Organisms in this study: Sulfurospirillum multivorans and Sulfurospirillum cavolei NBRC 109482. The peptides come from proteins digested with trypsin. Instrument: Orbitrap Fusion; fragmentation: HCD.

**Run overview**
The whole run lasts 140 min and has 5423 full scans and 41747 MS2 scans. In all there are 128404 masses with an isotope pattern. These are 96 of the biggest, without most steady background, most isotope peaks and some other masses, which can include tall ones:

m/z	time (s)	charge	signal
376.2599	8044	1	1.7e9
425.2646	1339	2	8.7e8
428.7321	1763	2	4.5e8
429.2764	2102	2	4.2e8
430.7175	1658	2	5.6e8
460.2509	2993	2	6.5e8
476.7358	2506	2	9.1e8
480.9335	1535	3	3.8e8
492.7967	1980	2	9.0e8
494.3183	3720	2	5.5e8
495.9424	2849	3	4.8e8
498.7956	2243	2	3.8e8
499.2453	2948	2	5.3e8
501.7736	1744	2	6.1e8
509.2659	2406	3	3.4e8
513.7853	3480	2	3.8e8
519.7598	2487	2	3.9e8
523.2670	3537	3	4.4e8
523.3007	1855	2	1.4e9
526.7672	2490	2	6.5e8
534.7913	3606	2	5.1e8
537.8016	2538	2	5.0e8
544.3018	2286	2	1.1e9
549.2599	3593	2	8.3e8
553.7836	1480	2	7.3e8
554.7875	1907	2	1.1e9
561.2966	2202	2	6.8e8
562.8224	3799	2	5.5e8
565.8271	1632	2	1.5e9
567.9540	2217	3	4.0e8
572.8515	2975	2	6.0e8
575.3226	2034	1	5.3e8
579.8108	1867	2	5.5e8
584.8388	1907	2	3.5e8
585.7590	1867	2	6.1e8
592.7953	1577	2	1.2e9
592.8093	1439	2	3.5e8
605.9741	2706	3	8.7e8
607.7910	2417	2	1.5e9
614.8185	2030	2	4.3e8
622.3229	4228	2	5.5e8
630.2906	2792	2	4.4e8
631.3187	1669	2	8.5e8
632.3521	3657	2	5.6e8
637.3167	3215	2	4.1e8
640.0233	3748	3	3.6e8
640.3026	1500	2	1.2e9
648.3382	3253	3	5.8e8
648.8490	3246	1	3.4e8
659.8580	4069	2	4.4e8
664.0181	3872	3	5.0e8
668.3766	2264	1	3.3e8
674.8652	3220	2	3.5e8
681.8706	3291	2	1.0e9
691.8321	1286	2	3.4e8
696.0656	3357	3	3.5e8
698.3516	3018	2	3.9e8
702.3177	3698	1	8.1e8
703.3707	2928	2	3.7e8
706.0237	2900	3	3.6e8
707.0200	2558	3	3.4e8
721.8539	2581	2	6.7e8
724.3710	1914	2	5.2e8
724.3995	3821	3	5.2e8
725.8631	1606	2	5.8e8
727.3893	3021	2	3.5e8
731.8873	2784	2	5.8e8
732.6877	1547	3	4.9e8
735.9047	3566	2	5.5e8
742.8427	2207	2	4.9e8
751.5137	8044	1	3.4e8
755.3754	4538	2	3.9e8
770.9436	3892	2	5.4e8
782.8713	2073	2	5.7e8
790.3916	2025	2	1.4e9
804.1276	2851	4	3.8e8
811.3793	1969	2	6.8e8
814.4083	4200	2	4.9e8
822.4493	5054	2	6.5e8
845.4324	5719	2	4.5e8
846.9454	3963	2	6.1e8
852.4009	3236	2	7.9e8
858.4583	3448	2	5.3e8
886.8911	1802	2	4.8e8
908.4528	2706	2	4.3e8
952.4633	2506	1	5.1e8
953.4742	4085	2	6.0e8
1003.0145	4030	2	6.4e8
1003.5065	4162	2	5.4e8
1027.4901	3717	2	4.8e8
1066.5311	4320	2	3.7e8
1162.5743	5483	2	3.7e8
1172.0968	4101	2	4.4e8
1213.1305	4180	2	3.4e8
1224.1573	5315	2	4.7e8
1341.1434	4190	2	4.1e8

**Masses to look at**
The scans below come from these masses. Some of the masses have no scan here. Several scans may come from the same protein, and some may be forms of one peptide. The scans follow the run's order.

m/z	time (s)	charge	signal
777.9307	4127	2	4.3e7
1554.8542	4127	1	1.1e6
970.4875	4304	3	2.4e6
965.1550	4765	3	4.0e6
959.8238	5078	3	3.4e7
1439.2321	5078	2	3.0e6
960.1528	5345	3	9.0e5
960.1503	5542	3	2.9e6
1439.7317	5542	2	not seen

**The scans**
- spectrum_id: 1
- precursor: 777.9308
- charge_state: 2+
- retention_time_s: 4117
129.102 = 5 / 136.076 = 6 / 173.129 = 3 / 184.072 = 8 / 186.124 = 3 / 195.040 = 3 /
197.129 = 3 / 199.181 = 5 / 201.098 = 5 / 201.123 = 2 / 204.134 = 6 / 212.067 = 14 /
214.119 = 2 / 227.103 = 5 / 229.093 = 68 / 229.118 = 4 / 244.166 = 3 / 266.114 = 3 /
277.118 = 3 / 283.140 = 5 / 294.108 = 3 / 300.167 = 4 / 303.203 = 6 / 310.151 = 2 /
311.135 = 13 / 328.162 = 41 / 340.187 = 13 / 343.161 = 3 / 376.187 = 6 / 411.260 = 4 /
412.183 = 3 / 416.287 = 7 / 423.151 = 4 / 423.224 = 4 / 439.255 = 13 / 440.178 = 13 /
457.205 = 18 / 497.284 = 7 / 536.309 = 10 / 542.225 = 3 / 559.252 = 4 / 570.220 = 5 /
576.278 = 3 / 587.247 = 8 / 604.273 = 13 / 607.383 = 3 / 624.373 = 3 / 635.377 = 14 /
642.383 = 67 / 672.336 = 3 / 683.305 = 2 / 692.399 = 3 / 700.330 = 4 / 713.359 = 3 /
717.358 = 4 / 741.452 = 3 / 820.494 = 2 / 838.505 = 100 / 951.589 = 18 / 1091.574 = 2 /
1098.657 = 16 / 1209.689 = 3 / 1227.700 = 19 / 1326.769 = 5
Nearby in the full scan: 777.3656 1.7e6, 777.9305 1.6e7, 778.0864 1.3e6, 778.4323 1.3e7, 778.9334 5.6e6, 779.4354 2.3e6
Best hit: NNVEFIPVPELVGK - 0.99
Ions assigned: 129.102: y1-H2O; 186.124: y2-H2O; 197.129: int. PV; 201.098: a2; 201.123: int. VE-CO; 204.134: y2; 212.067: b2-NH3; 214.119: int. NV; 227.103: int. PE; 229.093: b2; 229.118: int. VE; 277.118: int. EF; 300.167: a3; 303.203: y3; 310.151: b3-H2O; 311.135: b3-NH3; 328.162: b3; 340.187: int. PEL; 343.161: int. NVE; 376.187: int. VEF; 416.287: y4; 423.224: int. PVPE; 439.255: int. VPEL; 440.178: b4-NH3; 457.205: b4; 536.309: int. PVPEL; 576.278: a5; 587.247: b5-NH3; 604.273: b5; 624.373: y6-H2O; 635.377: int. PVPELV; 642.383: y6; 700.330: b6-NH3; 717.358: b6; 741.452: y7; 820.494: y8-H2O; 838.505: y8; 951.589: y9; 1098.657: y10; 1209.689: y11-H2O; 1227.700: y11; 1326.769: y12

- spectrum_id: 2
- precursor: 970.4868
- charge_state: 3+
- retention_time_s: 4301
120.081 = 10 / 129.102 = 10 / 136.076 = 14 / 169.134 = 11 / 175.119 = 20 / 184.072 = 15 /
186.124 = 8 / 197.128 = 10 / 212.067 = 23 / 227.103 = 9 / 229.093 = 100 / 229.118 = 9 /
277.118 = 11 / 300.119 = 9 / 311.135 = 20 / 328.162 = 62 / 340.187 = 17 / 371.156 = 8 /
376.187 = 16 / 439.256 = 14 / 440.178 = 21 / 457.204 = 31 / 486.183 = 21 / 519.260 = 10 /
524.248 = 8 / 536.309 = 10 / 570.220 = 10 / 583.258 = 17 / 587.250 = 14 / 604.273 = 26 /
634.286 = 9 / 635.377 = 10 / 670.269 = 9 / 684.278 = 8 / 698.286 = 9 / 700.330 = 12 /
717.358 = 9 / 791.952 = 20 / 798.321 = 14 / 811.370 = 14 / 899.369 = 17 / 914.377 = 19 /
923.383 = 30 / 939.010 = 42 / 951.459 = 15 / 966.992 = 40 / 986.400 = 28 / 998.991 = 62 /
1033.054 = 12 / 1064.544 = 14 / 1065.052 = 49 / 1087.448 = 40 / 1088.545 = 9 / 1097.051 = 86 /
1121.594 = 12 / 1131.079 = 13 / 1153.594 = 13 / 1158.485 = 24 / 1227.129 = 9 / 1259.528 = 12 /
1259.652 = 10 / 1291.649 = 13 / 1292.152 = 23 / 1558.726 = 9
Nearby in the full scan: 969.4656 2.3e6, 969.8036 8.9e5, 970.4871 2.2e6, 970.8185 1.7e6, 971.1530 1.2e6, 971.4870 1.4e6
Compared with scan 1, this peptide measures about 1354.59 Da heavier. Shared peaks include scan 1's b2, b3, b4, b5 and b6. Shifted by that mass: scan 1's y2 to 1558.726 (y14 here).
Best hit: NNVEFIPVPELVGKDNYAVLDAM(ox)M(ox)AK - 0.90
Ions assigned: 120.081: imm. F; 129.102: y1-H2O; 136.076: imm. Y; 169.134: int. PV-CO; 186.124: int. GK; 197.128: int. PV; 212.067: b2-NH3; 227.103: int. PE; 229.093: b2; 229.118: int. VE; 277.118: int. EF; 311.135: b3-NH3; 328.162: b3; 340.187: int. PEL; 376.187: int. VEF; 439.256: int. VPEL; 440.178: b4-NH3; 457.204: b4; 519.260: y5-CH4SO; 536.309: int. PVPEL; 583.258: y5; 587.250: b5-NH3; 604.273: b5; 634.286: y6-CH4SO; 635.377: int. PVPELV; 698.286: y6; 700.330: b6-NH3; 717.358: b6; 811.370: y7; 966.992: y18-CH4SO^2+; 998.991: y18^2+; 1065.052: y20-CH4SO^2+; 1088.545: y20-NH3^2+; 1097.051: y20^2+; 1121.594: y21-CH4SO^2+; 1153.594: y21^2+; 1227.129: y22^2+; 1259.652: y23-CH4SO^2+; 1291.649: y23^2+; 1292.152: y23^2+ M+1; 1558.726: y14

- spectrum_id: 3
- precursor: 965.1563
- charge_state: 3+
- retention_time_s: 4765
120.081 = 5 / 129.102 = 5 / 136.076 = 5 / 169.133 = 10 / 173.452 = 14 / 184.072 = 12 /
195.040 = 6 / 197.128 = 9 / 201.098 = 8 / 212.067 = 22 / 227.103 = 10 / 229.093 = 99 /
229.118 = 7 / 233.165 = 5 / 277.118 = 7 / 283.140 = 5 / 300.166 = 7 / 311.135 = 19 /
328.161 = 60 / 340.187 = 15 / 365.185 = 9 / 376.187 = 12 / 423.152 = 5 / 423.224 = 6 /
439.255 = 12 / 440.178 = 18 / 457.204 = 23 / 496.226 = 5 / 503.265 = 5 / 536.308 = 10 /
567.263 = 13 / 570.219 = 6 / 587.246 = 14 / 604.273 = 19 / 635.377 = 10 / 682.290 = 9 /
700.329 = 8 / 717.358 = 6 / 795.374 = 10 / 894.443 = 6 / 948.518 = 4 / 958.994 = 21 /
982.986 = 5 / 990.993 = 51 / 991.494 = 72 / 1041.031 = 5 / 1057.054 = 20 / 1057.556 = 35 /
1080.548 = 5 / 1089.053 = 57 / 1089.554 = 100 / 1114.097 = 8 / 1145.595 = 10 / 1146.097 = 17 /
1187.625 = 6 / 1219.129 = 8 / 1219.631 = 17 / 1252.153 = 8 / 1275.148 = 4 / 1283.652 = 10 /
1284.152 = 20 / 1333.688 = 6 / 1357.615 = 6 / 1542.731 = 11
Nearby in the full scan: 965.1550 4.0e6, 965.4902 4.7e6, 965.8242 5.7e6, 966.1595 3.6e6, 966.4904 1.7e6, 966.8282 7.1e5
Compared with scan 2, this peptide measures about 15.99 Da lighter. Shared peaks include that scan's b2, b3, b4, b5 and b6. Moved by the same mass, divided by the ion's charge: scan 2's y5 to 567.263, y6 to 682.290, y7 to 795.374, y14 to 1542.731, y18^2+ to 990.993.
Best hit: NNVEFIPVPELVGKDNYAVLDAMM(ox)AK - 0.90; alternatively NNVEFIPVPELVGKDNYAVLDAM(ox)MAK - 0.05
Ions assigned (first sequence): 120.081: imm. F; 129.102: y1-H2O; 136.076: imm. Y; 169.133: int. PV-CO; 197.128: int. PV; 201.098: a2; 212.067: b2-NH3; 227.103: int. PE; 229.093: b2; 229.118: int. VE; 277.118: int. EF; 300.166: a3; 311.135: b3-NH3; 328.161: b3; 340.187: int. PEL; 365.185: y3; 376.187: int. VEF; 423.224: int. PVPE; 439.255: int. VPEL; 440.178: b4-NH3; 457.204: b4; 496.226: y4; 503.265: y5-CH4SO; 536.308: int. PVPEL; 567.263: y5; 587.246: b5-NH3; 604.273: b5; 635.377: int. PVPELV; 682.290: y6; 700.329: b6-NH3; 717.358: b6; 795.374: y7; 894.443: y8; 958.994: y18-CH4SO^2+; 990.993: y18^2+; 991.494: y18^2+ M+1; 1041.031: b19-H2O^2+; 1057.054: y20-CH4SO^2+; 1057.556: y20-CH4SO^2+ M+1; 1080.548: y20-NH3^2+; 1089.053: y20^2+; 1089.554: y20^2+ M+1; 1145.595: y21^2+; 1146.097: y21^2+ M+1; 1219.129: y22^2+; 1219.631: y22^2+ M+1; 1275.148: y23-NH3^2+; 1283.652: y23^2+; 1284.152: y23^2+ M+1; 1357.615: y12; 1542.731: y14

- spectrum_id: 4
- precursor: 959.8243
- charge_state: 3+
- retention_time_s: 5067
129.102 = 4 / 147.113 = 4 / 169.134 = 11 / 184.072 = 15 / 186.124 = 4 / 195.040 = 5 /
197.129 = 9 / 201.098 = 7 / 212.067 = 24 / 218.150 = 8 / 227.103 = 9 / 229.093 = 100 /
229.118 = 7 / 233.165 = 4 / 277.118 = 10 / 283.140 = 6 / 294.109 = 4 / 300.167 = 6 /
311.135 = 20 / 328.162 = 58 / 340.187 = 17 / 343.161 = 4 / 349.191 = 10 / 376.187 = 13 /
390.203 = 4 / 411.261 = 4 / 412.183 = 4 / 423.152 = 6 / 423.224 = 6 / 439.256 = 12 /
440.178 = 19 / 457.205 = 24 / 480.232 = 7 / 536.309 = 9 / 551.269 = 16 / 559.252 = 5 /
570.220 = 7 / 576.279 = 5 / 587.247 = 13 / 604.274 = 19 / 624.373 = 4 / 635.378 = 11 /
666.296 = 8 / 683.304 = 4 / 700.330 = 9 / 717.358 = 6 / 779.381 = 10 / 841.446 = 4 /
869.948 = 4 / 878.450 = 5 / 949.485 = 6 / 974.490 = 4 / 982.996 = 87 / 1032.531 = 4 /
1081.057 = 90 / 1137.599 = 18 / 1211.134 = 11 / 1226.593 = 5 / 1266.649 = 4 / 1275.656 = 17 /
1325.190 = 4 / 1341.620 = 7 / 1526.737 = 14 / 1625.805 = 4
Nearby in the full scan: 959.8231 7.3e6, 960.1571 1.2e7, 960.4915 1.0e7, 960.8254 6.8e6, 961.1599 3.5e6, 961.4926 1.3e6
Against scan 3, this peptide measures about 16.00 Da lighter. Recurring here: that scan's b2, b3, b4, b5 and b6. Moved by the same mass: scan 3's y3 to 349.191, y4 to 480.232, y5 to 551.269, y6 to 666.296, y7 to 779.381.
Best hit: NNVEFIPVPELVGKDNYAVLDAMMAK - 0.99
Ions assigned: 129.102: y1-H2O; 147.113: y1; 169.134: int. PV-CO; 186.124: int. GK; 197.129: int. PV; 201.098: a2; 212.067: b2-NH3; 218.150: y2; 227.103: int. PE; 229.093: b2; 229.118: int. VE; 277.118: int. EF; 300.167: a3; 311.135: b3-NH3; 328.162: b3; 340.187: int. PEL; 343.161: int. NVE; 349.191: y3; 376.187: int. VEF; 390.203: int. EFI; 423.224: int. PVPE; 439.256: int. VPEL; 440.178: b4-NH3; 457.205: b4; 480.232: y4; 536.309: int. PVPEL; 551.269: y5; 576.279: a5; 587.247: b5-NH3; 604.274: b5; 624.373: int. PELVGK; 635.378: int. PVPELV; 666.296: y6; 700.330: b6-NH3; 717.358: b6; 779.381: y7; 869.948: y16^2+; 878.450: y8; 949.485: y9; 974.490: y18-NH3^2+; 982.996: y18^2+; 1032.531: y19^2+; 1081.057: y20^2+; 1137.599: y21^2+; 1211.134: y22^2+; 1226.593: y11; 1266.649: y23-H2O^2+; 1275.656: y23^2+; 1325.190: y24^2+; 1341.620: y12; 1526.737: y14; 1625.805: y15

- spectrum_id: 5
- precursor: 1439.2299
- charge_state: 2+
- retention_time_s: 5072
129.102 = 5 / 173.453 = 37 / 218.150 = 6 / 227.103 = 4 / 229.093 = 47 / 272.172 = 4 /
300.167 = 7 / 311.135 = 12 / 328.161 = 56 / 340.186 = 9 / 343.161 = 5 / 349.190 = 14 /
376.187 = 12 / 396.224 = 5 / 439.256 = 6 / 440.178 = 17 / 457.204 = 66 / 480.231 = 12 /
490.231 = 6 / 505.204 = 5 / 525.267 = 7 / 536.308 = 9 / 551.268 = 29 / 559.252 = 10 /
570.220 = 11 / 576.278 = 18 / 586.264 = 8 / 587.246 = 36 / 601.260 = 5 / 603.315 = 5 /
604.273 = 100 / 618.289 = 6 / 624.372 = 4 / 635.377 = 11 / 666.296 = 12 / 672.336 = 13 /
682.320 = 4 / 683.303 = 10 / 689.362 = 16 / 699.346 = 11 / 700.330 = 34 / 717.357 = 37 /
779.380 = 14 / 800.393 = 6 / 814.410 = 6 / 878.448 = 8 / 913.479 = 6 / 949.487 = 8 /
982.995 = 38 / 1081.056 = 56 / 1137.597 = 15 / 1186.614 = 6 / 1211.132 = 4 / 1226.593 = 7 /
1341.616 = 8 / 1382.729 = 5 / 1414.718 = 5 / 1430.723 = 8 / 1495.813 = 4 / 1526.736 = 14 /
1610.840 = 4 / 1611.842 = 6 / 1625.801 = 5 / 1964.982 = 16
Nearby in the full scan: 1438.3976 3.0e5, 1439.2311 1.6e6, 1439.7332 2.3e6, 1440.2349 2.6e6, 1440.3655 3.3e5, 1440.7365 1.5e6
Same neutral mass as scan 4, at another charge and at about the same time. Recurring here: that scan's y11, y12, y14, y15, y18^2+, y20^2+, y21^2+ and y22^2+.
Best hit: NNVEFIPVPELVGKDNYAVLDAMMAK - 0.99
Ions assigned: 129.102: y1-H2O; 218.150: y2; 227.103: int. PE; 229.093: b2; 300.167: a3; 311.135: b3-NH3; 328.161: b3; 340.186: int. PEL; 343.161: int. NVE; 349.190: y3; 376.187: int. VEF; 439.256: int. VPEL; 440.178: b4-NH3; 457.204: b4; 480.231: y4; 490.231: int. NVEF; 536.308: int. PVPEL; 551.268: y5; 576.278: a5; 586.264: b5-H2O; 587.246: b5-NH3; 604.273: b5; 624.372: int. PELVGK; 635.377: int. PVPELV; 666.296: y6; 689.362: a6; 699.346: b6-H2O; 700.330: b6-NH3; 717.357: b6; 779.380: y7; 814.410: b7; 878.448: y8; 913.479: b8; 949.487: y9; 982.995: y18^2+; 1081.056: y20^2+; 1137.597: y21^2+; 1211.132: y22^2+; 1226.593: y11; 1341.616: y12; 1430.723: parent-NH3^2+; 1526.736: y14; 1625.801: y15; 1964.982: y18

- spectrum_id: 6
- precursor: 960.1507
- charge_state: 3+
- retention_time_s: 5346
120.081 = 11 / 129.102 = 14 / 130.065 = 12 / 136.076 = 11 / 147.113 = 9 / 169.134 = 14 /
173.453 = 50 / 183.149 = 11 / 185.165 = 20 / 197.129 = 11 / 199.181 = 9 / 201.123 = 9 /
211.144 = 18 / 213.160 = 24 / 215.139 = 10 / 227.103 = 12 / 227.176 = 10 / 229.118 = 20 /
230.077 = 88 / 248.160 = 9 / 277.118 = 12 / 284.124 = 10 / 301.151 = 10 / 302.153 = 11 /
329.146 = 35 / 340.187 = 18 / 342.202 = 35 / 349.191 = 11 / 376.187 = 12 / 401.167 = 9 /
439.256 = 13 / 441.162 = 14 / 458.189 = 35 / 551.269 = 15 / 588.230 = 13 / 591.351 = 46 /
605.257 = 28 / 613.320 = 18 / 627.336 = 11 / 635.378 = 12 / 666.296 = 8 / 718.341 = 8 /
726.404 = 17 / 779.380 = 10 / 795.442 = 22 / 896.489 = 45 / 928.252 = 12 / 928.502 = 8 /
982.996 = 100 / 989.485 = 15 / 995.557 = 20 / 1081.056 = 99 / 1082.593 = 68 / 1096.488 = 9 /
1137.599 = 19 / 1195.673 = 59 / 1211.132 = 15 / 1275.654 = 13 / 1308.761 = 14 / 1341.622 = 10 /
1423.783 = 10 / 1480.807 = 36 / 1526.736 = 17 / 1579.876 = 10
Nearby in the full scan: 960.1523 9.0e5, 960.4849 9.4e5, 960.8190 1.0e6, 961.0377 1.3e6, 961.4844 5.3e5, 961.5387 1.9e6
Relative to scan 4, the neutral mass is about 0.98 Da heavier. The peaks in common include that scan's y7, y12, y14, y18^2+, y20^2+, y21^2+, y22^2+ and y23^2+. Moved by the same mass: scan 4's b2 to 230.077, b3 to 329.146, b4 to 458.189, b5 to 605.257, b6 to 718.341.
Best hit: NN(deam)VEFIPVPELVGKDNYAVLDAMMAK - 0.70; alternatively N(deam)NVEFIPVPELVGKDNYAVLDAMMAK - 0.25
Ions assigned (first sequence): 120.081: imm. F; 129.102: y1-H2O; 136.076: imm. Y; 147.113: y1; 169.134: int. PV-CO; 183.149: int. IP-CO; 185.165: int. LV-CO; 197.129: int. PV; 201.123: y2-NH3; 211.144: int. IP; 213.160: int. LV; 227.103: int. PE; 229.118: int. VE; 230.077: b2; 277.118: int. EF; 301.151: a3; 329.146: b3; 340.187: int. PEL; 342.202: int. ELV; 349.191: y3; 376.187: int. VEF; 439.256: int. VPEL; 441.162: b4-NH3; 458.189: b4; 551.269: y5; 588.230: b5-NH3; 605.257: b5; 635.378: int. PVPELV; 666.296: y6; 718.341: b6; 779.380: y7; 982.996: y18^2+; 1081.056: y20^2+; 1137.599: y21^2+; 1211.132: y22^2+; 1275.654: y23^2+; 1341.622: y12; 1526.736: y14

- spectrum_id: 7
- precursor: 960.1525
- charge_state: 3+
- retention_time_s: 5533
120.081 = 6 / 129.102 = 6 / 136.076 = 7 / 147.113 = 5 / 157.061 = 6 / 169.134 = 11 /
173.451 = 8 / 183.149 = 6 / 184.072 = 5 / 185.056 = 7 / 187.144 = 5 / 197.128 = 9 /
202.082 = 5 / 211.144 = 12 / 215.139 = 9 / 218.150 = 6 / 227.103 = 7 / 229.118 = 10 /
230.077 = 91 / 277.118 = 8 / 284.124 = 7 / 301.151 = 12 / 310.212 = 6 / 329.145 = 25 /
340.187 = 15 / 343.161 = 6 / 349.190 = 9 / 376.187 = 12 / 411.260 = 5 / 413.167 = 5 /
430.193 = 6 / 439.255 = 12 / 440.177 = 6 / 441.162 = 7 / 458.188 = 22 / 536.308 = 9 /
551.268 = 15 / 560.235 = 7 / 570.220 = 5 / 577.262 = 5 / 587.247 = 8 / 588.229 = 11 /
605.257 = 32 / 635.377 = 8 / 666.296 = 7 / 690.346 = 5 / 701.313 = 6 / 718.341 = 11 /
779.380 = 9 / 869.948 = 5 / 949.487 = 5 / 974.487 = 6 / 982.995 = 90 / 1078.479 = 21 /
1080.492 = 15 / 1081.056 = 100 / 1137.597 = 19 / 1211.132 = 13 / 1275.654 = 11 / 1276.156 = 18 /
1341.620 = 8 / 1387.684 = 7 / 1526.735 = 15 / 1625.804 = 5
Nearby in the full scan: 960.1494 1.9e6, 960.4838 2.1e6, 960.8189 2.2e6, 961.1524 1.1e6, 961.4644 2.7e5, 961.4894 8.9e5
Against scan 4, this peptide measures about 0.98 Da heavier. The peaks in common include that scan's y14, y15, y16^2+, y18^2+, y20^2+, y21^2+, y22^2+ and y23^2+. Shifted by that mass: scan 4's b2 to 230.077, b3 to 329.145, b4 to 458.188, b5 to 605.257, b6 to 718.341.
Best hit: NN(deam)VEFIPVPELVGKDNYAVLDAMMAK - 0.70; alternatively N(deam)NVEFIPVPELVGKDNYAVLDAMMAK - 0.30
Ions assigned (first sequence): 120.081: imm. F; 129.102: y1-H2O; 136.076: imm. Y; 147.113: y1; 169.134: int. PV-CO; 183.149: int. IP-CO; 197.128: int. PV; 202.082: a2; 211.144: int. IP; 218.150: y2; 227.103: int. PE; 229.118: int. VE; 230.077: b2; 277.118: int. EF; 301.151: a3; 310.212: int. IPV; 329.145: b3; 340.187: int. PEL; 349.190: y3; 376.187: int. VEF; 430.193: a4; 439.255: int. VPEL; 440.177: b4-H2O; 441.162: b4-NH3; 458.188: b4; 536.308: int. PVPEL; 551.268: y5; 577.262: a5; 587.247: b5-H2O; 588.229: b5-NH3; 605.257: b5; 635.377: int. PVPELV; 666.296: y6; 690.346: a6; 701.313: b6-NH3; 718.341: b6; 779.380: y7; 869.948: y16^2+; 949.487: y9; 974.487: y18-NH3^2+; 982.995: y18^2+; 1081.056: y20^2+; 1137.597: y21^2+; 1211.132: y22^2+; 1275.654: y23^2+; 1276.156: y23^2+ M+1; 1341.620: y12; 1526.735: y14; 1625.804: y15

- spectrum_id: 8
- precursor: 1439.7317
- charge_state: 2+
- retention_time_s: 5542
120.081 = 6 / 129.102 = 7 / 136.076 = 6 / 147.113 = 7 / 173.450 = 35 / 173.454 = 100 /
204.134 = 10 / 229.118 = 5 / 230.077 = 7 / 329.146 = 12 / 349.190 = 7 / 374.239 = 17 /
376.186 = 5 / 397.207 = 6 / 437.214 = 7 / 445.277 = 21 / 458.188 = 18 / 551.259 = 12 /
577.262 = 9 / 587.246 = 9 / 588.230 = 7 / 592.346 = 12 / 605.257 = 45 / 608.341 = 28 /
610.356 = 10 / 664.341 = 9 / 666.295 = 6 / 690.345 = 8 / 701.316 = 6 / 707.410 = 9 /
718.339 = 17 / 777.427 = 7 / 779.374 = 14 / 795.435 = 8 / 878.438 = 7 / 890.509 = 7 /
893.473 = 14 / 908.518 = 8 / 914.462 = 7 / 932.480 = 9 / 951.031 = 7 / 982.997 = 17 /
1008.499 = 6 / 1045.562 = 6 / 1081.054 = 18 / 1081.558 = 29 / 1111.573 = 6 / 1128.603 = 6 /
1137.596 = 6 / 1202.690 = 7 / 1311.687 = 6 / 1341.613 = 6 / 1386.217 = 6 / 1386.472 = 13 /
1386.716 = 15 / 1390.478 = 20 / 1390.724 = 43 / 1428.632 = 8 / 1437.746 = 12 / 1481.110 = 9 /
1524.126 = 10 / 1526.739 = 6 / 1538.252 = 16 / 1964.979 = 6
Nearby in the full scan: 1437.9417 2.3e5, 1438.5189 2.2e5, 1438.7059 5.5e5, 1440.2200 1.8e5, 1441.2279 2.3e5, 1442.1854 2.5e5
Best hit: NN(deam)VEFIPVPELVGKDNYAVLDAMMAK - 0.50; alternatively N(deam)NVEFIPVPELVGKDNYAVLDAMMAK - 0.40
Ions assigned (first sequence): 120.081: imm. F; 129.102: y1-H2O; 136.076: imm. Y; 147.113: y1; 230.077: b2; 329.146: b3; 349.190: y3; 376.186: int. VEF; 458.188: b4; 577.262: a5; 587.246: b5-H2O; 588.230: b5-NH3; 605.257: b5; 666.295: y6; 690.345: a6; 701.316: b6-NH3; 718.339: b6; 779.374: y7; 914.462: b8; 982.997: y18^2+; 1081.054: y20^2+; 1081.558: y20^2+ M+1; 1137.596: y21^2+; 1341.613: y12; 1526.739: y14; 1964.979: y18

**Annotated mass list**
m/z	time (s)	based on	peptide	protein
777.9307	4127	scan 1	NNVEFIPVPELVGK	aor
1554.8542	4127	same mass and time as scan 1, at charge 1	NNVEFIPVPELVGK	aor
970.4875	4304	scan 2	NNVEFIPVPELVGKDNYAVLDAM(ox)M(ox)AK	aor
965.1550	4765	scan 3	NNVEFIPVPELVGKDNYAVLDAMM(ox)AK (site uncertain)	aor
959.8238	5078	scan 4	NNVEFIPVPELVGKDNYAVLDAMMAK	aor
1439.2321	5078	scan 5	NNVEFIPVPELVGKDNYAVLDAMMAK	aor
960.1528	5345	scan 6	NN(deam)VEFIPVPELVGKDNYAVLDAMMAK (site uncertain)	aor
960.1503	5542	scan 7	NN(deam)VEFIPVPELVGKDNYAVLDAMMAK (site uncertain)	aor
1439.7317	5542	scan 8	NN(deam)VEFIPVPELVGKDNYAVLDAMMAK (site uncertain)	aor

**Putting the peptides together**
- Scans 1, 2, 3, 4, 5, 6, 7 and 8: 2 peptides of Aldehyde ferredoxin oxidoreductase (aor, A0AA86AMM1). These scans cover residues 125-150 of its 578 residues.